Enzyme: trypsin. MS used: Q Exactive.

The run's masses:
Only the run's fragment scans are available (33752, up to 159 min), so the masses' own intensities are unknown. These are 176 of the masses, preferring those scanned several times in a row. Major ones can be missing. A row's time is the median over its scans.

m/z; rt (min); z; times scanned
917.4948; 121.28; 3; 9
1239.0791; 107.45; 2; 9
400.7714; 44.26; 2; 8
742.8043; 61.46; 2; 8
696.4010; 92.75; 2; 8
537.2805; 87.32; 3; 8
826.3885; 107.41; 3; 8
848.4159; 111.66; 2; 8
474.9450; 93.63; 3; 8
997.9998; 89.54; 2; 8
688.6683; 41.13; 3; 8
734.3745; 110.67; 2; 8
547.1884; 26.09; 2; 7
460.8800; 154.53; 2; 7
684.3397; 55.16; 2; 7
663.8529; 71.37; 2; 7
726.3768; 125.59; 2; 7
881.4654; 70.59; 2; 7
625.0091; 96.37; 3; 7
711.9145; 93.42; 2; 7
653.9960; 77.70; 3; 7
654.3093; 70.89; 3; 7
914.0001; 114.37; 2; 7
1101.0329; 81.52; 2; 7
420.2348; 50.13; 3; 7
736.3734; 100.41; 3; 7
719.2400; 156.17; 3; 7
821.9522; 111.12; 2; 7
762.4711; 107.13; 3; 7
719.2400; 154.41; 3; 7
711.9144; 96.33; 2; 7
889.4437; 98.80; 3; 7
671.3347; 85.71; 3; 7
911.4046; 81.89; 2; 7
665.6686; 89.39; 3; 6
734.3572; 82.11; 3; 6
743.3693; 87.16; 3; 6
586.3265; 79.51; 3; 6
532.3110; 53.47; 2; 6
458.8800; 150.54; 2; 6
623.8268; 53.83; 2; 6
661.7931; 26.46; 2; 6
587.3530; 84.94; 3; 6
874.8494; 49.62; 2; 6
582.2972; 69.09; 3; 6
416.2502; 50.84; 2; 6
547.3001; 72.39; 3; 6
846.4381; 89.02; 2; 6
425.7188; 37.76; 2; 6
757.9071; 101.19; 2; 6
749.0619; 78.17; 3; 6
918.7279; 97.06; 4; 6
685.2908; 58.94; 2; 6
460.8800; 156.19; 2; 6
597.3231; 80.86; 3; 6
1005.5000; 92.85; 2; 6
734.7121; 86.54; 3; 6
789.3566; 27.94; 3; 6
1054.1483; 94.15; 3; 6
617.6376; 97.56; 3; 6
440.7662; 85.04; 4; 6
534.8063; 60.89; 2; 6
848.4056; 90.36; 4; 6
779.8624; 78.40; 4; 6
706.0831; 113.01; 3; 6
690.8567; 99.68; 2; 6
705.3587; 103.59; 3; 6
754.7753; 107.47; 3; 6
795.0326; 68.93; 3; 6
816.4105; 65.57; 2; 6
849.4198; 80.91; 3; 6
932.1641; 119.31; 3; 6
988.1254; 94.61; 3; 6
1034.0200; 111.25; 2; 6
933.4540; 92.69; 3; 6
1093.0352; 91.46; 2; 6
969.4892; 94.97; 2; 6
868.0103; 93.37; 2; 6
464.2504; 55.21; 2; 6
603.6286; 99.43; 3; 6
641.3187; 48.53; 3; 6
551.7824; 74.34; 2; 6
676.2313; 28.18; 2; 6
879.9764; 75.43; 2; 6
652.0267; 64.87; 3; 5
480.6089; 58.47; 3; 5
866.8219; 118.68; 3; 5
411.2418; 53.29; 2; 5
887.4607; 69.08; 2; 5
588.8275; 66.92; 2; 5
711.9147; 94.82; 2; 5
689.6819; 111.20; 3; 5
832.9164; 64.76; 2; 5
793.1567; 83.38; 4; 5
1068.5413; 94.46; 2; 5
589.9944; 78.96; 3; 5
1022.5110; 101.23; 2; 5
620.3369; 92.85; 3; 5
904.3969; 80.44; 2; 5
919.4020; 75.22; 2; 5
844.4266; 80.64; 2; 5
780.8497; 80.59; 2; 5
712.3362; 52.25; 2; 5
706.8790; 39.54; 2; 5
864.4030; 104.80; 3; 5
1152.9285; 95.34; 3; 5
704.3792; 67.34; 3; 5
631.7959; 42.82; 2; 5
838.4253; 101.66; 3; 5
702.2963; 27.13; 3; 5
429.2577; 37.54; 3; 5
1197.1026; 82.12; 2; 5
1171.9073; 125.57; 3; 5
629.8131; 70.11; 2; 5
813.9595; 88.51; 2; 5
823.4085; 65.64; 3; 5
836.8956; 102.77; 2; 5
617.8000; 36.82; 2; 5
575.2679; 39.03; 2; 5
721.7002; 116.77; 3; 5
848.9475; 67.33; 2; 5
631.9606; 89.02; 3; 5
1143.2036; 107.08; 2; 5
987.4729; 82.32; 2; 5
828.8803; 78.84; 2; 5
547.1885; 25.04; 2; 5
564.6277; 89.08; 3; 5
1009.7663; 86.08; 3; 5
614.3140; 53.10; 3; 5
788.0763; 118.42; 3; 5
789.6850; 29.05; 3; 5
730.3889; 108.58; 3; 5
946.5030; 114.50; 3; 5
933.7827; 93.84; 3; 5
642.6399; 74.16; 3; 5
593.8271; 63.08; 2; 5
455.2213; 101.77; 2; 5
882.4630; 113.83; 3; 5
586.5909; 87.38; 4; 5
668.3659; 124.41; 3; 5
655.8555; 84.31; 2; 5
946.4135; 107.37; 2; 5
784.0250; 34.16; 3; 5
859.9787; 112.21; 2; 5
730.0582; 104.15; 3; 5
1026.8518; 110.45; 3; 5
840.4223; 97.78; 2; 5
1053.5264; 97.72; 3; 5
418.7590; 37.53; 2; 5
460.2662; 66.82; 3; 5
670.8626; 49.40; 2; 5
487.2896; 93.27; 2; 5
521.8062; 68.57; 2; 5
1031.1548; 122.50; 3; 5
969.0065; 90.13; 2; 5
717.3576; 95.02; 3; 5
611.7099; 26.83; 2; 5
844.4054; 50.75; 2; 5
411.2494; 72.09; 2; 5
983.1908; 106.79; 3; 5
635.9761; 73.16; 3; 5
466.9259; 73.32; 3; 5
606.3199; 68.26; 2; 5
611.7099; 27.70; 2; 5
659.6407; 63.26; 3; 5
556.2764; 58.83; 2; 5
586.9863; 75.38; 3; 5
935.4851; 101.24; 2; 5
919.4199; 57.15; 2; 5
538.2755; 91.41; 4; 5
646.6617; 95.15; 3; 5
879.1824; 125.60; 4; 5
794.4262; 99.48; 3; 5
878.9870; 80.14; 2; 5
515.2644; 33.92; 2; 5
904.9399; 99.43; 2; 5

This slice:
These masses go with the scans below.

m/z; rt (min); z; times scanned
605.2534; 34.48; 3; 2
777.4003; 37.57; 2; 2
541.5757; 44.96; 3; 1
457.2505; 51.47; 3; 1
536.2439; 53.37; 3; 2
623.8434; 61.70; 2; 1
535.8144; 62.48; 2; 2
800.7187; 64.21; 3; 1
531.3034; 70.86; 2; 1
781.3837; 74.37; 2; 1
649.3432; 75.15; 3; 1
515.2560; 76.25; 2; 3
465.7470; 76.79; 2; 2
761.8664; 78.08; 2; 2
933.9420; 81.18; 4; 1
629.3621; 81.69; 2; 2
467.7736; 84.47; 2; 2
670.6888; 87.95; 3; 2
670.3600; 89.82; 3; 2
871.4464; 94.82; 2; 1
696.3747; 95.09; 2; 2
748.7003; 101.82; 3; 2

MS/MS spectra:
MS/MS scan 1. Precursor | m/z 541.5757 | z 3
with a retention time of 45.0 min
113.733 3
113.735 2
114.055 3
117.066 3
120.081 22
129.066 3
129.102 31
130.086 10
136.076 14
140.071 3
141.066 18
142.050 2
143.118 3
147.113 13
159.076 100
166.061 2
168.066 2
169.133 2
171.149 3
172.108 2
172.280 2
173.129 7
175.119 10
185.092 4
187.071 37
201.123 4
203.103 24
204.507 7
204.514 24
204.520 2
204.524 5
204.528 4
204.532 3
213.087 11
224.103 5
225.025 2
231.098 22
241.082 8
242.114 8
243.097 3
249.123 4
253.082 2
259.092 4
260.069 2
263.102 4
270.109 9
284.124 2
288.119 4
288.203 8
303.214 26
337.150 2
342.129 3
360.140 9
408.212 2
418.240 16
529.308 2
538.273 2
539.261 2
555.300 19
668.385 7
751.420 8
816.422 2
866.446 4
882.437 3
Top hit: DATEEFDM(ox)LHDRK, 0.99
Ions assigned:
113.733 3 <none>
113.735 2 <none>
114.055 3 <none>
117.066 3 <none>
120.081 22 <F immonium>
129.066 3 <none>
129.102 31 <y1-H2O>
130.086 10 <y1-NH3>
136.076 14 <none>
140.071 3 <none>
141.066 18 <none>
142.050 2 <none>
143.118 3 <none>
147.113 13 <y1>
159.076 100 <a2>
166.061 2 <none>
168.066 2 <none>
169.133 2 <none>
171.149 3 <none>
172.108 2 <none>
172.280 2 <none>
173.129 7 <none>
175.119 10 <none>
185.092 4 <none>
187.071 37 <b2>
201.123 4 <none>
203.103 24 <int TE-CO>
204.507 7 <none>
204.514 24 <none>
204.520 2 <none>
204.524 5 <none>
204.528 4 <none>
204.532 3 <none>
213.087 11 <int TE-H2O>
224.103 5 <none>
225.025 2 <none>
231.098 22 <int TE>
241.082 8 <int EE-H2O>
242.114 8 <none>
243.097 3 <none>
249.123 4 <none>
253.082 2 <none>
259.092 4 <int EE>
260.069 2 <none>
263.102 4 <int FD>
270.109 9 <b3-H2O>
284.124 2 <none>
288.119 4 <b3>
288.203 8 <none>
303.214 26 <y2>
337.150 2 <none>
342.129 3 <int TEE-H2O>
360.140 9 <int TEE>
408.212 2 <y6^2>
418.240 16 <y3>
529.308 2 <none>
538.273 2 <y4-NH3>
539.261 2 <y8^2>
555.300 19 <y4>
668.385 7 <y5>
751.420 8 <y6-CH4SO>
816.422 2 <none>
866.446 4 <y7-CH4SO>
882.437 3 <none>

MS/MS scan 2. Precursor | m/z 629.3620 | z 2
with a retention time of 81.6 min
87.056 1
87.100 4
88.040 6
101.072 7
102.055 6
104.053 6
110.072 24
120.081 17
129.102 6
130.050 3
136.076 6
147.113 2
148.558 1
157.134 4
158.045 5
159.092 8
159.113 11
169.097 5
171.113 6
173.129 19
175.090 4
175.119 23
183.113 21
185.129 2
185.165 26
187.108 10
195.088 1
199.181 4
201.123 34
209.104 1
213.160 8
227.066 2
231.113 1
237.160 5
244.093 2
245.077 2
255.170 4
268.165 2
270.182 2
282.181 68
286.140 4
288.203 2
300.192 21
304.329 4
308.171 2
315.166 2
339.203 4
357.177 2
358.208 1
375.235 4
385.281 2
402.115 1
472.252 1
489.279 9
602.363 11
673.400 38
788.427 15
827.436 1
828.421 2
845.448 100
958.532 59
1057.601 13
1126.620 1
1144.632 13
Top hit: ISVLGDALNSIR, 0.99
Ions assigned:
87.056 1 <N immonium>
87.100 4 <none>
88.040 6 <D immonium>
101.072 7 <none>
102.055 6 <none>
104.053 6 <none>
110.072 24 <none>
120.081 17 <none>
129.102 6 <none>
130.050 3 <none>
136.076 6 <none>
147.113 2 <none>
148.558 1 <none>
157.134 4 <int AL-CO>
158.045 5 <none>
159.092 8 <none>
159.113 11 <int SV-CO>
169.097 5 <int SV-H2O>
171.113 6 <int LG>
173.129 19 <a2>
175.090 4 <none>
175.119 23 <y1>
183.113 21 <b2-H2O>
185.129 2 <int AL>
185.165 26 <int VL-CO>
187.108 10 <int SV>
195.088 1 <none>
199.181 4 <none>
201.123 34 <b2>
209.104 1 <none>
213.160 8 <int VL>
227.066 2 <none>
231.113 1 <none>
237.160 5 <none>
244.093 2 <int GDA>
245.077 2 <none>
255.170 4 <none>
268.165 2 <none>
270.182 2 <int VLG>
282.181 68 <b3-H2O>
286.140 4 <int LGD>
288.203 2 <y2>
300.192 21 <b3>
304.329 4 <none>
308.171 2 <none>
315.166 2 <int LNS>
339.203 4 <none>
357.177 2 <int LGDA>
358.208 1 <y3-NH3>
375.235 4 <y3>
385.281 2 <none>
402.115 1 <none>
472.252 1 <y4-NH3>
489.279 9 <y4>
602.363 11 <y5>
673.400 38 <y6>
788.427 15 <y7>
827.436 1 <y8-H2O>
828.421 2 <y8-NH3>
845.448 100 <y8>
958.532 59 <y9>
1057.601 13 <y10>
1126.620 1 <y11-H2O>
1144.632 13 <y11>

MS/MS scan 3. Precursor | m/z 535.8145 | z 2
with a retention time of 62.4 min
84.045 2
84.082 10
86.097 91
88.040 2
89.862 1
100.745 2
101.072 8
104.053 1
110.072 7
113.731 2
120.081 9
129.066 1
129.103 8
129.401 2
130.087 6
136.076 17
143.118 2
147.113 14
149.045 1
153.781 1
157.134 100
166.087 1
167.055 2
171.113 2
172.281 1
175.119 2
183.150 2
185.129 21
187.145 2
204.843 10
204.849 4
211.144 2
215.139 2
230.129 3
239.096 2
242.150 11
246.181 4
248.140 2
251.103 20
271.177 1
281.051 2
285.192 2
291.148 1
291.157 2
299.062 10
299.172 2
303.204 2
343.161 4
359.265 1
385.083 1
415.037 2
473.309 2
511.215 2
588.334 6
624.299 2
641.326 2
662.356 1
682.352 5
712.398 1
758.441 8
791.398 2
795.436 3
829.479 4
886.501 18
Top hit: AIGAGIDNLVK, 0.99
Ions assigned:
84.045 2 <none>
84.082 10 <K-NH3 immonium>
86.097 91 <L/I immonium>
88.040 2 <D immonium>
89.862 1 <none>
100.745 2 <none>
101.072 8 <int GA-CO>
104.053 1 <none>
110.072 7 <none>
113.731 2 <none>
120.081 9 <none>
129.066 1 <int GA>
129.103 8 <y1-H2O>
129.401 2 <none>
130.087 6 <y1-NH3>
136.076 17 <none>
143.118 2 <int IG-CO>
147.113 14 <y1>
149.045 1 <none>
153.781 1 <none>
157.134 100 <a2>
166.087 1 <none>
167.055 2 <none>
171.113 2 <int IG>
172.281 1 <none>
175.119 2 <none>
183.150 2 <none>
185.129 21 <b2>
187.145 2 <none>
204.843 10 <none>
204.849 4 <none>
211.144 2 <none>
215.139 2 <none>
230.129 3 <none>
239.096 2 <none>
242.150 11 <b3>
246.181 4 <y2>
248.140 2 <none>
251.103 20 <none>
271.177 1 <none>
281.051 2 <none>
285.192 2 <none>
291.148 1 <none>
291.157 2 <none>
299.062 10 <none>
299.172 2 <int IGAG>
303.204 2 <none>
343.161 4 <int IDN>
359.265 1 <y3>
385.083 1 <none>
415.037 2 <none>
473.309 2 <y4>
511.215 2 <none>
588.334 6 <y5>
624.299 2 <none>
641.326 2 <none>
662.356 1 <none>
682.352 5 <none>
712.398 1 <none>
758.441 8 <y7>
791.398 2 <none>
795.436 3 <none>
829.479 4 <y8>
886.501 18 <y9>

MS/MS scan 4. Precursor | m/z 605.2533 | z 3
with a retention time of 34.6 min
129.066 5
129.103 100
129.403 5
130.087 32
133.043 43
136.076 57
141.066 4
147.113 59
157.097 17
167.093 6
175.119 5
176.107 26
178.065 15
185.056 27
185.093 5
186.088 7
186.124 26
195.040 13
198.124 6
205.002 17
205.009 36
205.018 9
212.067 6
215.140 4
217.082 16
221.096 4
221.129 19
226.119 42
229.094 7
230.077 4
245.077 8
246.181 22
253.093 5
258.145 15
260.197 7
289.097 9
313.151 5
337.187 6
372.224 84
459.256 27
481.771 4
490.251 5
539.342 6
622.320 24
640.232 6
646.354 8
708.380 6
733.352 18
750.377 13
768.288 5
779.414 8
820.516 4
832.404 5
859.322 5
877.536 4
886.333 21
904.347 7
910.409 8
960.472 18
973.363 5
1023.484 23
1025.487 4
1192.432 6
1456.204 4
Top hit: DNGDHTYTC(cam)QYSPQK, 0.99
Ions assigned:
129.066 5 <none>
129.103 100 <y1-H2O>
129.403 5 <none>
130.087 32 <y1-NH3>
133.043 43 <C(cam) immonium>
136.076 57 <Y immonium>
141.066 4 <none>
147.113 59 <y1>
157.097 17 <none>
167.093 6 <none>
175.119 5 <none>
176.107 26 <none>
178.065 15 <none>
185.056 27 <none>
185.093 5 <none>
186.088 7 <none>
186.124 26 <none>
195.040 13 <none>
198.124 6 <none>
205.002 17 <none>
205.009 36 <none>
205.018 9 <none>
212.067 6 <b2-H2O>
215.140 4 <none>
217.082 16 <none>
221.096 4 <none>
221.129 19 <y4-H2O^2>
226.119 42 <none>
229.094 7 <none>
230.077 4 <b2>
245.077 8 <none>
246.181 22 <none>
253.093 5 <none>
258.145 15 <y2-NH3>
260.197 7 <none>
289.097 9 <none>
313.151 5 <int SPQ>
337.187 6 <none>
372.224 84 <y3>
459.256 27 <y4>
481.771 4 <none>
490.251 5 <none>
539.342 6 <none>
622.320 24 <y5>
640.232 6 <b6>
646.354 8 <none>
708.380 6 <none>
733.352 18 <y6-NH3>
750.377 13 <y6>
768.288 5 <none>
779.414 8 <none>
820.516 4 <none>
832.404 5 <none>
859.322 5 <none>
877.536 4 <none>
886.333 21 <b8-H2O>
904.347 7 <b8>
910.409 8 <y7>
960.472 18 <none>
973.363 5 <none>
1023.484 23 <none>
1025.487 4 <none>
1192.432 6 <b10>
1456.204 4 <none>

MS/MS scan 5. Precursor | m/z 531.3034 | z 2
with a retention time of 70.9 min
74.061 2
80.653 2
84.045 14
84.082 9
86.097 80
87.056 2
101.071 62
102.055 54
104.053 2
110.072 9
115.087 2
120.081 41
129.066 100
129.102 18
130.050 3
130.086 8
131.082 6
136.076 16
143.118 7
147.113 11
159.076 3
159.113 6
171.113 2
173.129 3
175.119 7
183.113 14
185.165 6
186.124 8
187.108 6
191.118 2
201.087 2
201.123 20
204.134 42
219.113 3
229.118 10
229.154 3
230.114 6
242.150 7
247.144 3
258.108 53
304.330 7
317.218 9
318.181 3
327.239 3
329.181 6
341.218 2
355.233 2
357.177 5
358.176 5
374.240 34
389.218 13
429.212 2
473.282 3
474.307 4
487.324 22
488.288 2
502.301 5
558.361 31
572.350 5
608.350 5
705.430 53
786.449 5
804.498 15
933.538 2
Top hit: GAEVFALGIGK, 0.99
Ions assigned:
74.061 2 <none>
80.653 2 <none>
84.045 14 <E-H2O immonium>
84.082 9 <K-NH3 immonium>
86.097 80 <L/I immonium>
87.056 2 <none>
101.071 62 <a2>
102.055 54 <E immonium>
104.053 2 <none>
110.072 9 <none>
115.087 2 <none>
120.081 41 <F immonium>
129.066 100 <b2>
129.102 18 <y1-H2O>
130.050 3 <none>
130.086 8 <y1-NH3>
131.082 6 <none>
136.076 16 <none>
143.118 7 <int LG-CO>
147.113 11 <y1>
159.076 3 <none>
159.113 6 <none>
171.113 2 <int LG>
173.129 3 <none>
175.119 7 <none>
183.113 14 <none>
185.165 6 <none>
186.124 8 <y2-H2O>
187.108 6 <y2-NH3>
191.118 2 <int FA-CO>
201.087 2 <int AE>
201.123 20 <int EV-CO>
204.134 42 <y2>
219.113 3 <int FA>
229.118 10 <int EV>
229.154 3 <none>
230.114 6 <a3>
242.150 7 <int ALG>
247.144 3 <int VF>
258.108 53 <b3>
304.330 7 <none>
317.218 9 <y3>
318.181 3 <int VFA>
327.239 3 <none>
329.181 6 <a4>
341.218 2 <int LGIG>
355.233 2 <int ALGI>
357.177 5 <b4>
358.176 5 <none>
374.240 34 <y4>
389.218 13 <int FALG>
429.212 2 <none>
473.282 3 <none>
474.307 4 <none>
487.324 22 <y5>
488.288 2 <none>
502.301 5 <none>
558.361 31 <y6>
572.350 5 <none>
608.350 5 <none>
705.430 53 <y7>
786.449 5 <none>
804.498 15 <y8>
933.538 2 <y9>

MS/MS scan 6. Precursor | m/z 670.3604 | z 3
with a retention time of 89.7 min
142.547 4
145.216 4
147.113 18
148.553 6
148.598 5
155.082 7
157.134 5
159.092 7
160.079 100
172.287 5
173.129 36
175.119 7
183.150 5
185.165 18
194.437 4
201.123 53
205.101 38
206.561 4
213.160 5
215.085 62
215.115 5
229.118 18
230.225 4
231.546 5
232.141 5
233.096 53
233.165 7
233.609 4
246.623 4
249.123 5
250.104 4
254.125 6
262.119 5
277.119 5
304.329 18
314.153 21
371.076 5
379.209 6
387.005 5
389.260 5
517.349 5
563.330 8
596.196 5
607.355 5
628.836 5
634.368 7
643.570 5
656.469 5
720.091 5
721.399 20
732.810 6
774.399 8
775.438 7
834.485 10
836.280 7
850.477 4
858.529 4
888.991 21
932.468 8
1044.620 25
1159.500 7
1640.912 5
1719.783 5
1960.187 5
Top hit: MTVESFNRPLLSAALFGR, 0.99
Ions assigned:
142.547 4 <none>
145.216 4 <none>
147.113 18 <none>
148.553 6 <none>
148.598 5 <none>
155.082 7 <none>
157.134 5 <none>
159.092 7 <none>
160.079 100 <none>
172.287 5 <none>
173.129 36 <none>
175.119 7 <y1>
183.150 5 <none>
185.165 18 <none>
194.437 4 <none>
201.123 53 <none>
205.101 38 <a2>
206.561 4 <none>
213.160 5 <none>
215.085 62 <b2-H2O>
215.115 5 <y2-NH3>
229.118 18 <none>
230.225 4 <none>
231.546 5 <none>
232.141 5 <y2>
233.096 53 <b2>
233.165 7 <none>
233.609 4 <none>
246.623 4 <none>
249.123 5 <none>
250.104 4 <none>
254.125 6 <none>
262.119 5 <none>
277.119 5 <none>
304.329 18 <none>
314.153 21 <b3-H2O>
371.076 5 <none>
379.209 6 <y3>
387.005 5 <none>
389.260 5 <none>
517.349 5 <none>
563.330 8 <y5>
596.196 5 <none>
607.355 5 <none>
628.836 5 <none>
634.368 7 <y6>
643.570 5 <none>
656.469 5 <none>
720.091 5 <none>
721.399 20 <y7>
732.810 6 <none>
774.399 8 <none>
775.438 7 <none>
834.485 10 <y8>
836.280 7 <none>
850.477 4 <none>
858.529 4 <none>
888.991 21 <y16^2>
932.468 8 <none>
1044.620 25 <y10>
1159.500 7 <none>
1640.912 5 <none>
1719.783 5 <none>
1960.187 5 <none>

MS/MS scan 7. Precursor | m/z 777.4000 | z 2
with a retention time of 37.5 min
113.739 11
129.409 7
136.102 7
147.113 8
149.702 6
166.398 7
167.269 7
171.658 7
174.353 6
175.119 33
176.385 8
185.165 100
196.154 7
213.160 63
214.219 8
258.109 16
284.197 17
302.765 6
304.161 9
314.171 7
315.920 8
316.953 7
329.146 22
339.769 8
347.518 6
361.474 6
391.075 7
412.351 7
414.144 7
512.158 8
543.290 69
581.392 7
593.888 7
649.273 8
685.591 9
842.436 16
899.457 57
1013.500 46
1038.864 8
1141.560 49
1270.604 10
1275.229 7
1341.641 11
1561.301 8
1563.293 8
Top hit: VIAEGANGPTTPAAER, 0.99
Ions assigned:
113.739 11 <none>
129.409 7 <none>
136.102 7 <none>
147.113 8 <none>
149.702 6 <none>
166.398 7 <none>
167.269 7 <none>
171.658 7 <none>
174.353 6 <none>
175.119 33 <y1>
176.385 8 <none>
185.165 100 <a2>
196.154 7 <none>
213.160 63 <b2>
214.219 8 <none>
258.109 16 <int AEG>
284.197 17 <b3>
302.765 6 <none>
304.161 9 <y2>
314.171 7 <int IAE>
315.920 8 <none>
316.953 7 <none>
329.146 22 <int AEGA>
339.769 8 <none>
347.518 6 <none>
361.474 6 <none>
391.075 7 <none>
412.351 7 <none>
414.144 7 <none>
512.158 8 <none>
543.290 69 <y5>
581.392 7 <none>
593.888 7 <none>
649.273 8 <none>
685.591 9 <none>
842.436 16 <y8>
899.457 57 <y9>
1013.500 46 <y10>
1038.864 8 <none>
1141.560 49 <y12>
1270.604 10 <y13>
1275.229 7 <none>
1341.641 11 <y14>
1561.301 8 <none>
1563.293 8 <none>

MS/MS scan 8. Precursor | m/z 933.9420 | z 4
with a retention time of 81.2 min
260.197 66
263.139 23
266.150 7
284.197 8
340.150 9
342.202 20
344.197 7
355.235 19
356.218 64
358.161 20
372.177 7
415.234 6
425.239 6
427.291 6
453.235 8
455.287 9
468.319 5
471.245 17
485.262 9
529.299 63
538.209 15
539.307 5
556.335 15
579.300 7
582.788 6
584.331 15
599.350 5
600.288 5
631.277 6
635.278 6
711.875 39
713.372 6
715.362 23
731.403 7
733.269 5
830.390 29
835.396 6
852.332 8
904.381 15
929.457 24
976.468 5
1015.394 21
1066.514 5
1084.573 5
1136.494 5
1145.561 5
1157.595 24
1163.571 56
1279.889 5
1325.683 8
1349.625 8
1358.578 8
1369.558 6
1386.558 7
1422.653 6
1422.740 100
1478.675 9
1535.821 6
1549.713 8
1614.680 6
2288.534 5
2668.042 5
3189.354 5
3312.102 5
Top hit: LLEVEIEPGMHDGQEYPFVAEGEPHVDGEPGDLK, 0.90
Ions assigned:
260.197 66 <y2>
263.139 23 <none>
266.150 7 <none>
284.197 8 <none>
340.150 9 <int EVE-H2O>
342.202 20 <int LEV>
344.197 7 <int PFV>
355.235 19 <none>
356.218 64 <b3>
358.161 20 <int EVE>
372.177 7 <int EIE>
415.234 6 <int PFVA>
425.239 6 <none>
427.291 6 <a4>
453.235 8 <none>
455.287 9 <b4>
468.319 5 <none>
471.245 17 <int LEVE>
485.262 9 <none>
529.299 63 <y5>
538.209 15 <int PGMHD>
539.307 5 <none>
556.335 15 <a5>
579.300 7 <none>
582.788 6 <none>
584.331 15 <b5>
599.350 5 <none>
600.288 5 <none>
631.277 6 <none>
635.278 6 <int PHVDGE>
711.875 39 <none>
713.372 6 <none>
715.362 23 <y7>
731.403 7 <none>
733.269 5 <none>
830.390 29 <y8>
835.396 6 <none>
852.332 8 <none>
904.381 15 <none>
929.457 24 <y9>
976.468 5 <none>
1015.394 21 <none>
1066.514 5 <y10>
1084.573 5 <none>
1136.494 5 <none>
1145.561 5 <y11-H2O>
1157.595 24 <none>
1163.571 56 <y11>
1279.889 5 <none>
1325.683 8 <none>
1349.625 8 <y13>
1358.578 8 <none>
1369.558 6 <none>
1386.558 7 <none>
1422.653 6 <none>
1422.740 100 <none>
1478.675 9 <y14>
1535.821 6 <none>
1549.713 8 <y15>
1614.680 6 <none>
2288.534 5 <none>
2668.042 5 <none>
3189.354 5 <none>
3312.102 5 <none>
Likely also present: YVENEDYAGIIIPPAPPKPDFDVSR [z=3] - b2 (263.14); y7 (835.40); y10 (1157.60); y12 (1325.68); y13 (1422.74); y14 (1535.82)

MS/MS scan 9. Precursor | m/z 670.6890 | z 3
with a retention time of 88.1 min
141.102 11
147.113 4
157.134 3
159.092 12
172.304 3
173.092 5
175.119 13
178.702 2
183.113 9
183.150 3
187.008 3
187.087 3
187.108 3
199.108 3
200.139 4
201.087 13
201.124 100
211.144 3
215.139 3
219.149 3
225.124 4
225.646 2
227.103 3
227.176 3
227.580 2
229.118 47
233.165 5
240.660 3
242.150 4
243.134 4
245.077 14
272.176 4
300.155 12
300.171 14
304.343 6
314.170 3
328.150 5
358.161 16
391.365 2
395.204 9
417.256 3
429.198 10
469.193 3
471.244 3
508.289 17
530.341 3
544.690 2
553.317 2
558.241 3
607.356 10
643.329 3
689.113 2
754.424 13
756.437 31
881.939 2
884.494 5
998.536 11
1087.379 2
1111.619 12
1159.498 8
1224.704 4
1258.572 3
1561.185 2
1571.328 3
Top hit: DLAELDELLNQPEINRK, 0.99
Ions assigned:
141.102 11 <none>
147.113 4 <y1>
157.134 3 <none>
159.092 12 <none>
172.304 3 <none>
173.092 5 <int AE-CO>
175.119 13 <none>
178.702 2 <none>
183.113 9 <none>
183.150 3 <none>
187.008 3 <none>
187.087 3 <none>
187.108 3 <none>
199.108 3 <int PE-CO>
200.139 4 <none>
201.087 13 <int AE>
201.124 100 <a2>
211.144 3 <none>
215.139 3 <int EL-CO>
219.149 3 <none>
225.124 4 <int EL-H2O>
225.646 2 <none>
227.103 3 <int PE>
227.176 3 <int LL>
227.580 2 <none>
229.118 47 <b2>
233.165 5 <none>
240.660 3 <none>
242.150 4 <none>
243.134 4 <int EL>
245.077 14 <int DE>
272.176 4 <none>
300.155 12 <b3>
300.171 14 <none>
304.343 6 <none>
314.170 3 <int LAE>
328.150 5 <none>
358.161 16 <int ELD>
391.365 2 <none>
395.204 9 <none>
417.256 3 <y3>
429.198 10 <b4>
469.193 3 <none>
471.244 3 <int LDEL>
508.289 17 <none>
530.341 3 <y4>
544.690 2 <none>
553.317 2 <none>
558.241 3 <none>
607.356 10 <none>
643.329 3 <none>
689.113 2 <none>
754.424 13 <none>
756.437 31 <y6>
881.939 2 <none>
884.494 5 <y7>
998.536 11 <y8>
1087.379 2 <none>
1111.619 12 <y9>
1159.498 8 <none>
1224.704 4 <y10>
1258.572 3 <none>
1561.185 2 <none>
1571.328 3 <none>

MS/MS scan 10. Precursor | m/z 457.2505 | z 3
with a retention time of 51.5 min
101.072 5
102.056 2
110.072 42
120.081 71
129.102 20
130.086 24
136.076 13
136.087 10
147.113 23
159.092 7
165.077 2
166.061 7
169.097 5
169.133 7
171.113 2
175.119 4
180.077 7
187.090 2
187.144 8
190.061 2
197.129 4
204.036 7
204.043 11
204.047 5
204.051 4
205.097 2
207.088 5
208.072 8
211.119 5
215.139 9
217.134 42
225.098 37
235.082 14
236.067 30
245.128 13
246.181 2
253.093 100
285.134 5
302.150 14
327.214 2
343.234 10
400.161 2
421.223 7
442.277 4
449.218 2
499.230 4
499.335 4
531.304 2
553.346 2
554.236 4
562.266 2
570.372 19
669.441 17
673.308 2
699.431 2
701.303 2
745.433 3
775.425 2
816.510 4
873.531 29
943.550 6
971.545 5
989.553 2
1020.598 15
Top hit: DHPFGFVARPVK, 0.99
Ions assigned:
101.072 5 <none>
102.056 2 <none>
110.072 42 <H immonium>
120.081 71 <F immonium>
129.102 20 <y1-H2O>
130.086 24 <y1-NH3>
136.076 13 <none>
136.087 10 <none>
147.113 23 <y1>
159.092 7 <none>
165.077 2 <none>
166.061 7 <none>
169.097 5 <none>
169.133 7 <int PV-CO>
171.113 2 <int VA>
175.119 4 <none>
180.077 7 <none>
187.090 2 <none>
187.144 8 <none>
190.061 2 <none>
197.129 4 <int PV>
204.036 7 <none>
204.043 11 <none>
204.047 5 <none>
204.051 4 <none>
205.097 2 <int FG>
207.088 5 <none>
208.072 8 <none>
211.119 5 <none>
215.139 9 <none>
217.134 42 <int PF-CO>
225.098 37 <a2>
235.082 14 <b2-H2O>
236.067 30 <none>
245.128 13 <int PF>
246.181 2 <y2>
253.093 100 <b2>
285.134 5 <none>
302.150 14 <int PFG>
327.214 2 <int VAR>
343.234 10 <y3>
400.161 2 <none>
421.223 7 <none>
442.277 4 <none>
449.218 2 <int PFGF>
499.230 4 <none>
499.335 4 <y4>
531.304 2 <none>
553.346 2 <y5-NH3>
554.236 4 <b5>
562.266 2 <none>
570.372 19 <y5>
669.441 17 <y6>
673.308 2 <a6>
699.431 2 <none>
701.303 2 <b6>
745.433 3 <none>
775.425 2 <none>
816.510 4 <y7>
873.531 29 <y8>
943.550 6 <none>
971.545 5 <none>
989.553 2 <none>
1020.598 15 <y9>

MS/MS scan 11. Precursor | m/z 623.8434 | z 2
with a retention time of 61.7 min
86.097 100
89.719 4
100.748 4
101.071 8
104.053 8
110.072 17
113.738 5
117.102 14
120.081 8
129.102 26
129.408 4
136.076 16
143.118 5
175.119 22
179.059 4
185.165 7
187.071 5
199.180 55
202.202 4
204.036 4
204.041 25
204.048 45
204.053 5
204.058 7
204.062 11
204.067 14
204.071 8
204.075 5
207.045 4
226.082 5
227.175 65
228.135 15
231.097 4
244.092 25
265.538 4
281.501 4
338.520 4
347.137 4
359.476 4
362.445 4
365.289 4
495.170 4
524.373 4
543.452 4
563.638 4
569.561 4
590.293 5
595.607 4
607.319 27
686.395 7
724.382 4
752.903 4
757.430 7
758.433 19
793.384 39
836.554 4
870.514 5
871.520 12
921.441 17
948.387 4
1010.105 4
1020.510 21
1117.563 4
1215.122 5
Top hit: LLVQGEPFTSR, 0.99
Ions assigned:
86.097 100 <L/I immonium>
89.719 4 <none>
100.748 4 <none>
101.071 8 <Q immonium>
104.053 8 <none>
110.072 17 <none>
113.738 5 <none>
117.102 14 <none>
120.081 8 <F immonium>
129.102 26 <none>
129.408 4 <none>
136.076 16 <none>
143.118 5 <none>
175.119 22 <y1>
179.059 4 <none>
185.165 7 <none>
187.071 5 <int GE>
199.180 55 <a2>
202.202 4 <none>
204.036 4 <none>
204.041 25 <none>
204.048 45 <none>
204.053 5 <none>
204.058 7 <none>
204.062 11 <none>
204.067 14 <none>
204.071 8 <none>
204.075 5 <none>
207.045 4 <none>
226.082 5 <none>
227.175 65 <b2>
228.135 15 <int VQ>
231.097 4 <none>
244.092 25 <none>
265.538 4 <none>
281.501 4 <none>
338.520 4 <none>
347.137 4 <none>
359.476 4 <none>
362.445 4 <none>
365.289 4 <none>
495.170 4 <none>
524.373 4 <none>
543.452 4 <none>
563.638 4 <none>
569.561 4 <none>
590.293 5 <y5-NH3>
595.607 4 <none>
607.319 27 <y5>
686.395 7 <none>
724.382 4 <none>
752.903 4 <none>
757.430 7 <none>
758.433 19 <none>
793.384 39 <y7>
836.554 4 <none>
870.514 5 <none>
871.520 12 <none>
921.441 17 <y8>
948.387 4 <none>
1010.105 4 <none>
1020.510 21 <y9>
1117.563 4 <none>
1215.122 5 <none>

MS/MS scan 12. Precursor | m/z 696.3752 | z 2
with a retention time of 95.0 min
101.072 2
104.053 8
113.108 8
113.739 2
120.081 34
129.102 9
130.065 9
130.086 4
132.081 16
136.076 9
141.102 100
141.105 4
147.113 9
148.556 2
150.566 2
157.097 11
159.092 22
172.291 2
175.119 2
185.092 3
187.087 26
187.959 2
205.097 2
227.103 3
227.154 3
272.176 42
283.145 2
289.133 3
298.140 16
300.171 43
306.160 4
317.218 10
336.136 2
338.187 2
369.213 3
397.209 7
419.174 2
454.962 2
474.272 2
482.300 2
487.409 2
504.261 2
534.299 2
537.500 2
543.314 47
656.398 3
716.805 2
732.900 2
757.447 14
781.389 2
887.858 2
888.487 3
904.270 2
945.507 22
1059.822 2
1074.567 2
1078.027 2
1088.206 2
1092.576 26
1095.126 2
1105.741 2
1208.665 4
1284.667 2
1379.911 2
Top hit: LWFGMTLPEAVK, 0.99
Ions assigned:
101.072 2 <none>
104.053 8 <M immonium>
113.108 8 <none>
113.739 2 <none>
120.081 34 <F immonium>
129.102 9 <y1-H2O>
130.065 9 <none>
130.086 4 <y1-NH3>
132.081 16 <none>
136.076 9 <none>
141.102 100 <none>
141.105 4 <none>
147.113 9 <y1>
148.556 2 <none>
150.566 2 <none>
157.097 11 <none>
159.092 22 <W immonium>
172.291 2 <none>
175.119 2 <none>
185.092 3 <none>
187.087 26 <none>
187.959 2 <none>
205.097 2 <int FG>
227.103 3 <int PE>
227.154 3 <none>
272.176 42 <a2>
283.145 2 <none>
289.133 3 <none>
298.140 16 <int PEA>
300.171 43 <b2>
306.160 4 <none>
317.218 10 <y3>
336.136 2 <int FGM>
338.187 2 <none>
369.213 3 <none>
397.209 7 <int PEAV>
419.174 2 <none>
454.962 2 <none>
474.272 2 <none>
482.300 2 <none>
487.409 2 <none>
504.261 2 <b4>
534.299 2 <none>
537.500 2 <none>
543.314 47 <y5>
656.398 3 <y6>
716.805 2 <none>
732.900 2 <none>
757.447 14 <y7>
781.389 2 <none>
887.858 2 <none>
888.487 3 <y8>
904.270 2 <none>
945.507 22 <y9>
1059.822 2 <none>
1074.567 2 <y10-H2O>
1078.027 2 <none>
1088.206 2 <none>
1092.576 26 <y10>
1095.126 2 <none>
1105.741 2 <none>
1208.665 4 <none>
1284.667 2 <none>
1379.911 2 <none>

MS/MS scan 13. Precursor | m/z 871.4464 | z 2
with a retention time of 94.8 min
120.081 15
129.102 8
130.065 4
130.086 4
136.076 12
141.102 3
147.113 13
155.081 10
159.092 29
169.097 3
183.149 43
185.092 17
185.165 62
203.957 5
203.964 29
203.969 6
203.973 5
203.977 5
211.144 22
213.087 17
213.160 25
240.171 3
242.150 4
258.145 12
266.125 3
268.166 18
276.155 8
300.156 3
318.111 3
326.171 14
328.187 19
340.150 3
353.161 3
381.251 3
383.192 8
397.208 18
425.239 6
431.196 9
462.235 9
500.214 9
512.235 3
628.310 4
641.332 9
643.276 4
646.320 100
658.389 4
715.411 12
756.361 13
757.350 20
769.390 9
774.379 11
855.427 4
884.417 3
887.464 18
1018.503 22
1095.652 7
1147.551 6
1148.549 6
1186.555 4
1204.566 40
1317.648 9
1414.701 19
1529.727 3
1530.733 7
Top hit: LVDPLGEMLQPSWEK, 0.99
Ions assigned:
120.081 15 <none>
129.102 8 <y1-H2O>
130.065 4 <none>
130.086 4 <y1-NH3>
136.076 12 <none>
141.102 3 <none>
147.113 13 <y1>
155.081 10 <none>
159.092 29 <W immonium>
169.097 3 <none>
183.149 43 <int PL-CO>
185.092 17 <int PS>
185.165 62 <a2>
203.957 5 <none>
203.964 29 <none>
203.969 6 <none>
203.973 5 <none>
203.977 5 <none>
211.144 22 <int PL>
213.087 17 <int DP>
213.160 25 <b2>
240.171 3 <none>
242.150 4 <int LQ>
258.145 12 <y2-H2O>
266.125 3 <none>
268.166 18 <int PLG>
276.155 8 <y2>
300.156 3 <int LGE>
318.111 3 <int GEM>
326.171 14 <int DPL>
328.187 19 <b3>
340.150 3 <none>
353.161 3 <none>
381.251 3 <none>
383.192 8 <int DPLG>
397.208 18 <int PLGE>
425.239 6 <b4>
431.196 9 <int LGEM>
462.235 9 <y3>
500.214 9 <int PSWE>
512.235 3 <none>
628.310 4 <y5-H2O>
641.332 9 <int PLGEML>
643.276 4 <none>
646.320 100 <y5>
658.389 4 <none>
715.411 12 <none>
756.361 13 <y6-H2O>
757.350 20 <y6-NH3>
769.390 9 <none>
774.379 11 <y6>
855.427 4 <b8>
884.417 3 <none>
887.464 18 <y7>
1018.503 22 <y8>
1095.652 7 <none>
1147.551 6 <y9>
1148.549 6 <y9 iso1>
1186.555 4 <y10-H2O>
1204.566 40 <y10>
1317.648 9 <y11>
1414.701 19 <y12>
1529.727 3 <y13>
1530.733 7 <none>

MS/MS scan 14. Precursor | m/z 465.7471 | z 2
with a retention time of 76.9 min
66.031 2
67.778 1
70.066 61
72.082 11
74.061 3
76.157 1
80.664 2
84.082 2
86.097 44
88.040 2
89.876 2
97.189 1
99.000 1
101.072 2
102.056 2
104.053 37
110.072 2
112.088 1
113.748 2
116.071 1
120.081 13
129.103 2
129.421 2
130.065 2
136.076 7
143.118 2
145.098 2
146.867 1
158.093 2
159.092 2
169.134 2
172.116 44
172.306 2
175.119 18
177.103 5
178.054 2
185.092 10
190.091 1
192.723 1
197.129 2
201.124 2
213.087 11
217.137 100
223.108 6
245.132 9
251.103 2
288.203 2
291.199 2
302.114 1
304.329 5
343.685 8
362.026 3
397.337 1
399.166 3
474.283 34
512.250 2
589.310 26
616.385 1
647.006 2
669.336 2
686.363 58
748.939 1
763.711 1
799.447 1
Top hit: MLPDWLR, 0.99
Ions assigned:
66.031 2 <none>
67.778 1 <none>
70.066 61 <P immonium>
72.082 11 <none>
74.061 3 <none>
76.157 1 <none>
80.664 2 <none>
84.082 2 <none>
86.097 44 <L/I immonium>
88.040 2 <D immonium>
89.876 2 <none>
97.189 1 <none>
99.000 1 <none>
101.072 2 <none>
102.056 2 <none>
104.053 37 <M immonium>
110.072 2 <none>
112.088 1 <R-NH3 immonium>
113.748 2 <none>
116.071 1 <none>
120.081 13 <none>
129.103 2 <none>
129.421 2 <none>
130.065 2 <none>
136.076 7 <none>
143.118 2 <none>
145.098 2 <none>
146.867 1 <none>
158.093 2 <y1-NH3>
159.092 2 <W immonium>
169.134 2 <none>
172.116 44 <none>
172.306 2 <none>
175.119 18 <y1>
177.103 5 <none>
178.054 2 <none>
185.092 10 <int PD-CO>
190.091 1 <none>
192.723 1 <none>
197.129 2 <none>
201.124 2 <none>
213.087 11 <int PD>
217.137 100 <a2>
223.108 6 <none>
245.132 9 <b2>
251.103 2 <none>
288.203 2 <y2>
291.199 2 <none>
302.114 1 <int DW>
304.329 5 <none>
343.685 8 <y5^2>
362.026 3 <none>
397.337 1 <none>
399.166 3 <int PDW>
474.283 34 <y3>
512.250 2 <int LPDW>
589.310 26 <y4>
616.385 1 <none>
647.006 2 <none>
669.336 2 <y5-NH3>
686.363 58 <y5>
748.939 1 <none>
763.711 1 <none>
799.447 1 <y6>

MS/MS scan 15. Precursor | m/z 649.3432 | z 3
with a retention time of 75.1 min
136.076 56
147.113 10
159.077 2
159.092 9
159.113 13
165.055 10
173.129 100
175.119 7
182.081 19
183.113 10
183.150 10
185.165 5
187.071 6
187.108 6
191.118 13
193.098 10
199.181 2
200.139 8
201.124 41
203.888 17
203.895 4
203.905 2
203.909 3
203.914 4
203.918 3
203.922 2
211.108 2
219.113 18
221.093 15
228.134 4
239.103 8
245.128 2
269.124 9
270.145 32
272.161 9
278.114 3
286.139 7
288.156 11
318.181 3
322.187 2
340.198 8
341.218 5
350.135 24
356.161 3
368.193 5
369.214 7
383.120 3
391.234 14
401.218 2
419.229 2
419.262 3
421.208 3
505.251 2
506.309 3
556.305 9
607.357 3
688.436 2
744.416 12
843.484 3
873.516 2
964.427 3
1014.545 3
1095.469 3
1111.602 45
Top hit: SLSVYGEVPGNVHTALFR, 0.99
Ions assigned:
136.076 56 <Y immonium>
147.113 10 <none>
159.077 2 <int GE-CO>
159.092 9 <none>
159.113 13 <int SV-CO>
165.055 10 <none>
173.129 100 <a2>
175.119 7 <y1>
182.081 19 <none>
183.113 10 <b2-H2O>
183.150 10 <none>
185.165 5 <none>
187.071 6 <int GE>
187.108 6 <int SV>
191.118 13 <none>
193.098 10 <int YG-CO>
199.181 2 <none>
200.139 8 <none>
201.124 41 <b2>
203.888 17 <none>
203.895 4 <none>
203.905 2 <none>
203.909 3 <none>
203.914 4 <none>
203.918 3 <none>
203.922 2 <none>
211.108 2 <none>
219.113 18 <none>
221.093 15 <int YG>
228.134 4 <none>
239.103 8 <none>
245.128 2 <none>
269.124 9 <int PGN>
270.145 32 <b3-H2O>
272.161 9 <none>
278.114 3 <none>
286.139 7 <int GEV>
288.156 11 <b3>
318.181 3 <none>
322.187 2 <y2>
340.198 8 <none>
341.218 5 <none>
350.135 24 <int YGE>
356.161 3 <none>
368.193 5 <int VPGN>
369.214 7 <b4-H2O>
383.120 3 <none>
391.234 14 <none>
401.218 2 <none>
419.229 2 <none>
419.262 3 <none>
421.208 3 <none>
505.251 2 <int PGNVH>
506.309 3 <y4>
556.305 9 <y10^2>
607.357 3 <y5>
688.436 2 <none>
744.416 12 <y6>
843.484 3 <y7>
873.516 2 <none>
964.427 3 <none>
1014.545 3 <y9>
1095.469 3 <none>
1111.602 45 <y10>

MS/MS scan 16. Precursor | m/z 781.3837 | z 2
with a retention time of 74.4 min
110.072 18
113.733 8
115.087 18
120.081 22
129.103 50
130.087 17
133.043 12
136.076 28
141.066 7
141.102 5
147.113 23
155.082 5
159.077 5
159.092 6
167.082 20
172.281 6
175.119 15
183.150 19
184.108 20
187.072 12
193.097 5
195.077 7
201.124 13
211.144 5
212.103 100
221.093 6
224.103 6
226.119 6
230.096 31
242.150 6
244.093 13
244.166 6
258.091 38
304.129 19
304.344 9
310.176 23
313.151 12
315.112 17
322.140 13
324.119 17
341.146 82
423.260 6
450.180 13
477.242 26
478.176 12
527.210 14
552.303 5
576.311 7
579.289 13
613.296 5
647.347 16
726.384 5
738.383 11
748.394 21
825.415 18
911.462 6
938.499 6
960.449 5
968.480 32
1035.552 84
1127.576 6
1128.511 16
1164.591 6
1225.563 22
Top hit: ADPNEPISWELYK, 0.99
Ions assigned:
110.072 18 <none>
113.733 8 <none>
115.087 18 <none>
120.081 22 <none>
129.103 50 <y1-H2O>
130.087 17 <y1-NH3>
133.043 12 <none>
136.076 28 <Y immonium>
141.066 7 <none>
141.102 5 <none>
147.113 23 <y1>
155.082 5 <none>
159.077 5 <a2>
159.092 6 <W immonium>
167.082 20 <none>
172.281 6 <none>
175.119 15 <none>
183.150 19 <none>
184.108 20 <none>
187.072 12 <b2>
193.097 5 <none>
195.077 7 <none>
201.124 13 <none>
211.144 5 <none>
212.103 100 <none>
221.093 6 <none>
224.103 6 <none>
226.119 6 <none>
230.096 31 <none>
242.150 6 <none>
244.093 13 <none>
244.166 6 <none>
258.091 38 <none>
304.129 19 <none>
304.344 9 <none>
310.176 23 <y2>
313.151 12 <none>
315.112 17 <none>
322.140 13 <none>
324.119 17 <none>
341.146 82 <int PNE>
423.260 6 <y3>
450.180 13 <none>
477.242 26 <none>
478.176 12 <none>
527.210 14 <b5>
552.303 5 <y4>
576.311 7 <none>
579.289 13 <none>
613.296 5 <int PISWE>
647.347 16 <none>
726.384 5 <int PISWEL>
738.383 11 <y5>
748.394 21 <none>
825.415 18 <y6>
911.462 6 <none>
938.499 6 <y7>
960.449 5 <none>
968.480 32 <none>
1035.552 84 <y8>
1127.576 6 <none>
1128.511 16 <none>
1164.591 6 <y9>
1225.563 22 <none>

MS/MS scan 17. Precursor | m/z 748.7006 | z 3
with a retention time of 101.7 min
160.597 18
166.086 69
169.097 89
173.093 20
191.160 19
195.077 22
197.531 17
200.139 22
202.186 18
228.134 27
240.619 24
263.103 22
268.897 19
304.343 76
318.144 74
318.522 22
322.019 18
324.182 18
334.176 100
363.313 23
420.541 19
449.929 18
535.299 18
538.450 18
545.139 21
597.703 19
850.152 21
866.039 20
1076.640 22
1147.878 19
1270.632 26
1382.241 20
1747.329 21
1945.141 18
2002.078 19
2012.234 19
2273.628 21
Top hit: unknown

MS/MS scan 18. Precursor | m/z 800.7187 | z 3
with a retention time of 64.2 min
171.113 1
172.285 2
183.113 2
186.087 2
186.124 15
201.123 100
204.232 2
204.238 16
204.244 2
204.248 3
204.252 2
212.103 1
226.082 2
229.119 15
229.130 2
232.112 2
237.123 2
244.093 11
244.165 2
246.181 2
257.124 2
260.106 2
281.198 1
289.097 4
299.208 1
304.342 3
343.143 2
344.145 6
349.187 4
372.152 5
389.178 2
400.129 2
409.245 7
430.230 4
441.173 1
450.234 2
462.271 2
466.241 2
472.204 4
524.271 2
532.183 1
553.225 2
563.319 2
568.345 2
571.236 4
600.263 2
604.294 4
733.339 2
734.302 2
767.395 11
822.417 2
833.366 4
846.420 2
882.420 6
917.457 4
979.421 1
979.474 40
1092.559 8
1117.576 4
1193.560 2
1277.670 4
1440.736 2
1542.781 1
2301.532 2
Top hit: DIDQQC(cam)VTYGKLPDGSVDYVK, 0.99
Ions assigned:
171.113 1 <none>
172.285 2 <none>
183.113 2 <none>
186.087 2 <none>
186.124 15 <int GK>
201.123 100 <a2>
204.232 2 <none>
204.238 16 <none>
204.244 2 <none>
204.248 3 <none>
204.252 2 <none>
212.103 1 <none>
226.082 2 <none>
229.119 15 <b2>
229.130 2 <none>
232.112 2 <int C(cam)V-CO>
237.123 2 <none>
244.093 11 <int DQ>
244.165 2 <none>
246.181 2 <y2>
257.124 2 <none>
260.106 2 <int C(cam)V>
281.198 1 <none>
289.097 4 <int QC(cam)>
299.208 1 <int GKL>
304.342 3 <none>
343.143 2 <none>
344.145 6 <b3>
349.187 4 <int YGK>
372.152 5 <int DQQ>
389.178 2 <none>
400.129 2 <none>
409.245 7 <y3>
430.230 4 <none>
441.173 1 <none>
450.234 2 <int TYGK>
462.271 2 <int YGKL>
466.241 2 <none>
472.204 4 <b4>
524.271 2 <y4>
532.183 1 <int DQQC(cam)>
553.225 2 <none>
563.319 2 <none>
568.345 2 <none>
571.236 4 <int PDGSVD>
600.263 2 <b5>
604.294 4 <none>
733.339 2 <none>
734.302 2 <none>
767.395 11 <y7>
822.417 2 <none>
833.366 4 <none>
846.420 2 <none>
882.420 6 <y8>
917.457 4 <none>
979.421 1 <none>
979.474 40 <y9>
1092.559 8 <y10>
1117.576 4 <none>
1193.560 2 <none>
1277.670 4 <y12>
1440.736 2 <y13>
1542.781 1 <none>
2301.532 2 <none>
Likely also present: GAGAGGLSLAIEGPSESK [z=2] - b3 (186.09); b4 (257.12); y6 (604.29); y7 (733.34); y8 (846.42); y9 (917.46); y11 (1117.58)

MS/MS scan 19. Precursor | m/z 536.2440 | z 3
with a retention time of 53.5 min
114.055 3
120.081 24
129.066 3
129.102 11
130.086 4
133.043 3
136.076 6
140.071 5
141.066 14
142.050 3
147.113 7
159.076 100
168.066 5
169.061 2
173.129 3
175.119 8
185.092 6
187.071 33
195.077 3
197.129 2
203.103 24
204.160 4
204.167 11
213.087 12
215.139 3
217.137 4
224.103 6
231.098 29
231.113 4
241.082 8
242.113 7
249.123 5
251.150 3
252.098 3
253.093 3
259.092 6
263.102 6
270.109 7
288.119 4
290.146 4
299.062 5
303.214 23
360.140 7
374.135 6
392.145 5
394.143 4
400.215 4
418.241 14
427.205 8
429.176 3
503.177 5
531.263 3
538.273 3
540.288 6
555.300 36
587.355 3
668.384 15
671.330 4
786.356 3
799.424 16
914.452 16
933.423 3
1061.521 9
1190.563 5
Relative to scan 1, the neutral mass is about 16.00 Da lighter. Shared peaks include that scan's b2, b3, y1, y2, y3, y4 and y5. Shifted by that mass, divided by the ion's charge: that scan's y6^2 to 400.22, y8^2 to 531.26.
Top hit: DATEEFDMLHDRK, 0.99
Ions assigned:
114.055 3 <none>
120.081 24 <F immonium>
129.066 3 <none>
129.102 11 <y1-H2O>
130.086 4 <y1-NH3>
133.043 3 <none>
136.076 6 <none>
140.071 5 <none>
141.066 14 <none>
142.050 3 <none>
147.113 7 <y1>
159.076 100 <a2>
168.066 5 <none>
169.061 2 <b2-H2O>
173.129 3 <none>
175.119 8 <none>
185.092 6 <none>
187.071 33 <b2>
195.077 3 <none>
197.129 2 <none>
203.103 24 <int TE-CO>
204.160 4 <none>
204.167 11 <none>
213.087 12 <int TE-H2O>
215.139 3 <none>
217.137 4 <none>
224.103 6 <none>
231.098 29 <int TE>
231.113 4 <none>
241.082 8 <int EE-H2O>
242.113 7 <none>
249.123 5 <none>
251.150 3 <int LH>
252.098 3 <none>
253.093 3 <int HD>
259.092 6 <int EE>
263.102 6 <int FD>
270.109 7 <b3-H2O>
288.119 4 <b3>
290.146 4 <none>
299.062 5 <none>
303.214 23 <y2>
360.140 7 <int TEE>
374.135 6 <int EFD-H2O>
392.145 5 <int EFD>
394.143 4 <int FDM>
400.215 4 <y6^2>
418.241 14 <y3>
427.205 8 <none>
429.176 3 <none>
503.177 5 <none>
531.263 3 <y8^2>
538.273 3 <y4-NH3>
540.288 6 <none>
555.300 36 <y4>
587.355 3 <none>
668.384 15 <y5>
671.330 4 <none>
786.356 3 <none>
799.424 16 <y6>
914.452 16 <y7>
933.423 3 <none>
1061.521 9 <y8>
1190.563 5 <y9>

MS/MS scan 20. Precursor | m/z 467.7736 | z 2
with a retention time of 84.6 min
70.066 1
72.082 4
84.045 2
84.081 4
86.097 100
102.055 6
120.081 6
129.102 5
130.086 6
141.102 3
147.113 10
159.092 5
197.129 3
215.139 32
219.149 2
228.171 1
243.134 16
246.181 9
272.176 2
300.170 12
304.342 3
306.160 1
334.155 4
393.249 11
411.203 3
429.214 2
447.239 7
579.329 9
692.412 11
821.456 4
Top hit: LEIWFVK, 0.99
Ions assigned:
70.066 1 <none>
72.082 4 <V immonium>
84.045 2 <E-H2O immonium>
84.081 4 <K-NH3 immonium>
86.097 100 <L/I immonium>
102.055 6 <E immonium>
120.081 6 <F immonium>
129.102 5 <y1-H2O>
130.086 6 <y1-NH3>
141.102 3 <none>
147.113 10 <y1>
159.092 5 <W immonium>
197.129 3 <none>
215.139 32 <a2>
219.149 2 <none>
228.171 1 <y2-H2O>
243.134 16 <b2>
246.181 9 <y2>
272.176 2 <int IW-CO>
300.170 12 <int IW>
304.342 3 <none>
306.160 1 <int WF-CO>
334.155 4 <int WF>
393.249 11 <y3>
411.203 3 <int EIW-H2O>
429.214 2 <int EIW>
447.239 7 <int IWF>
579.329 9 <y4>
692.412 11 <y5>
821.456 4 <y6>

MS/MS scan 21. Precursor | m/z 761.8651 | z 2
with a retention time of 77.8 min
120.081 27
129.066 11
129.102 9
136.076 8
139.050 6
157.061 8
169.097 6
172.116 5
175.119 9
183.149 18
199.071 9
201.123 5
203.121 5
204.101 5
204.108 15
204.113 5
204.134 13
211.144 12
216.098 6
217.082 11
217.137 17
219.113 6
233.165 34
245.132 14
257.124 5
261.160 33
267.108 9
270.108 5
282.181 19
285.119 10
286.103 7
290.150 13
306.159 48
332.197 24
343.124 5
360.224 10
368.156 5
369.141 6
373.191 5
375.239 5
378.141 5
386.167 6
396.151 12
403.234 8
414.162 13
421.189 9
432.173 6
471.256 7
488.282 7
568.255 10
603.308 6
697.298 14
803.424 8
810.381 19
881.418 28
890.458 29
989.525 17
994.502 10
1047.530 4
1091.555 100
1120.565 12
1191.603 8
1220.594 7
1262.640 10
Top hit: AGSSEPLAIEFDMR, 0.99
Ions assigned:
120.081 27 <F immonium>
129.066 11 <b2>
129.102 9 <none>
136.076 8 <none>
139.050 6 <none>
157.061 8 <none>
169.097 6 <none>
172.116 5 <none>
175.119 9 <y1>
183.149 18 <none>
199.071 9 <none>
201.123 5 <none>
203.121 5 <none>
204.101 5 <none>
204.108 15 <none>
204.113 5 <none>
204.134 13 <none>
211.144 12 <none>
216.098 6 <b3>
217.082 11 <none>
217.137 17 <none>
219.113 6 <none>
233.165 34 <none>
245.132 14 <none>
257.124 5 <none>
261.160 33 <none>
267.108 9 <none>
270.108 5 <none>
282.181 19 <int PLA>
285.119 10 <b4-H2O>
286.103 7 <none>
290.150 13 <none>
306.159 48 <y2>
332.197 24 <none>
343.124 5 <none>
360.224 10 <none>
368.156 5 <none>
369.141 6 <none>
373.191 5 <none>
375.239 5 <none>
378.141 5 <none>
386.167 6 <none>
396.151 12 <none>
403.234 8 <none>
414.162 13 <b5-H2O>
421.189 9 <y3>
432.173 6 <b5>
471.256 7 <none>
488.282 7 <none>
568.255 10 <y4>
603.308 6 <none>
697.298 14 <y5>
803.424 8 <none>
810.381 19 <y6>
881.418 28 <y7>
890.458 29 <none>
989.525 17 <none>
994.502 10 <y8>
1047.530 4 <none>
1091.555 100 <y9>
1120.565 12 <none>
1191.603 8 <none>
1220.594 7 <y10>
1262.640 10 <none>
Likely also present: IFAAMVSSLDQGVGK [z=2] - y2 (204.13); b2 (261.16); b3 (332.20); y4 (360.22); b4 (403.23); y5 (488.28); y6 (603.31); y8 (803.42); y9 (890.46); y10 (989.53); y11 (1120.57); y12 (1191.60); y13 (1262.64)

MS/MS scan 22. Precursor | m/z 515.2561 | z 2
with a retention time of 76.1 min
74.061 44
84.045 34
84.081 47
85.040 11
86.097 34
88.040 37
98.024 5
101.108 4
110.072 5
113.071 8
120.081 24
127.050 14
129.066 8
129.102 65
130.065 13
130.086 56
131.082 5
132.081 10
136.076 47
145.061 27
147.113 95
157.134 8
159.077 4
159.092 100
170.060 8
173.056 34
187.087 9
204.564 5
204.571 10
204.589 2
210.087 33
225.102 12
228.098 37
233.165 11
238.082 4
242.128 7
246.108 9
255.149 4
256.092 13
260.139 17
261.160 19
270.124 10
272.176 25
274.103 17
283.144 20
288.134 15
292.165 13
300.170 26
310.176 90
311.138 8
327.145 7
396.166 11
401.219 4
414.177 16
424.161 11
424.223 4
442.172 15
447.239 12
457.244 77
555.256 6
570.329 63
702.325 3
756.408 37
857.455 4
Top hit: DGTWIFYK, 0.99
Ions assigned:
74.061 44 <T immonium>
84.045 34 <none>
84.081 47 <K-NH3 immonium>
85.040 11 <none>
86.097 34 <L/I immonium>
88.040 37 <a1>
98.024 5 <none>
101.108 4 <K immonium>
110.072 5 <none>
113.071 8 <none>
120.081 24 <F immonium>
127.050 14 <none>
129.066 8 <none>
129.102 65 <y1-H2O>
130.065 13 <none>
130.086 56 <y1-NH3>
131.082 5 <int GT-CO>
132.081 10 <none>
136.076 47 <Y immonium>
145.061 27 <a2>
147.113 95 <y1>
157.134 8 <none>
159.077 4 <int GT>
159.092 100 <W immonium>
170.060 8 <none>
173.056 34 <b2>
187.087 9 <none>
204.564 5 <none>
204.571 10 <none>
204.589 2 <none>
210.087 33 <none>
225.102 12 <none>
228.098 37 <none>
233.165 11 <int IF-CO>
238.082 4 <none>
242.128 7 <none>
246.108 9 <a3>
255.149 4 <none>
256.092 13 <b3-H2O>
260.139 17 <int TW-CO>
261.160 19 <int IF>
270.124 10 <int TW-H2O>
272.176 25 <int WI-CO>
274.103 17 <b3>
283.144 20 <int FY-CO>
288.134 15 <int TW>
292.165 13 <y2-H2O>
300.170 26 <int WI>
310.176 90 <y2>
311.138 8 <int FY>
327.145 7 <none>
396.166 11 <none>
401.219 4 <int TWI>
414.177 16 <none>
424.161 11 <none>
424.223 4 <int IFY>
442.172 15 <b4-H2O>
447.239 12 <int WIF>
457.244 77 <y3>
555.256 6 <b5-H2O>
570.329 63 <y4>
702.325 3 <b6-H2O>
756.408 37 <y5>
857.455 4 <y6>

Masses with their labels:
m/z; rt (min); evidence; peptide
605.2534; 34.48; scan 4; DNGDHTYTC(cam)QYSPQK
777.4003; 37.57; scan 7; VIAEGANGPTTPAAER
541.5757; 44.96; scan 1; DATEEFDM(ox)LHDRK
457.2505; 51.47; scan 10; DHPFGFVARPVK
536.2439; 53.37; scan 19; DATEEFDMLHDRK
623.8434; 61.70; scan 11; LLVQGEPFTSR
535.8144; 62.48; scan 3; AIGAGIDNLVK
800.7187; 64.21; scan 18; DIDQQC(cam)VTYGKLPDGSVDYVK
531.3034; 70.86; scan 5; GAEVFALGIGK
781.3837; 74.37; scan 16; ADPNEPISWELYK
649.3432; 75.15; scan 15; SLSVYGEVPGNVHTALFR
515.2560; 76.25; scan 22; DGTWIFYK
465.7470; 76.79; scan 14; MLPDWLR
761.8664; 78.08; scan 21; AGSSEPLAIEFDMR
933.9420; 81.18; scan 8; LLEVEIEPGMHDGQEYPFVAEGEPHVDGEPGDLK
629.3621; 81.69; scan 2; ISVLGDALNSIR
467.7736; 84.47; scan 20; LEIWFVK
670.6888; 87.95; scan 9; DLAELDELLNQPEINRK
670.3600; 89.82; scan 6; MTVESFNRPLLSAALFGR
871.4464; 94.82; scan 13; LVDPLGEMLQPSWEK
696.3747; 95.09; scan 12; LWFGMTLPEAVK
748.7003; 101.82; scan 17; no label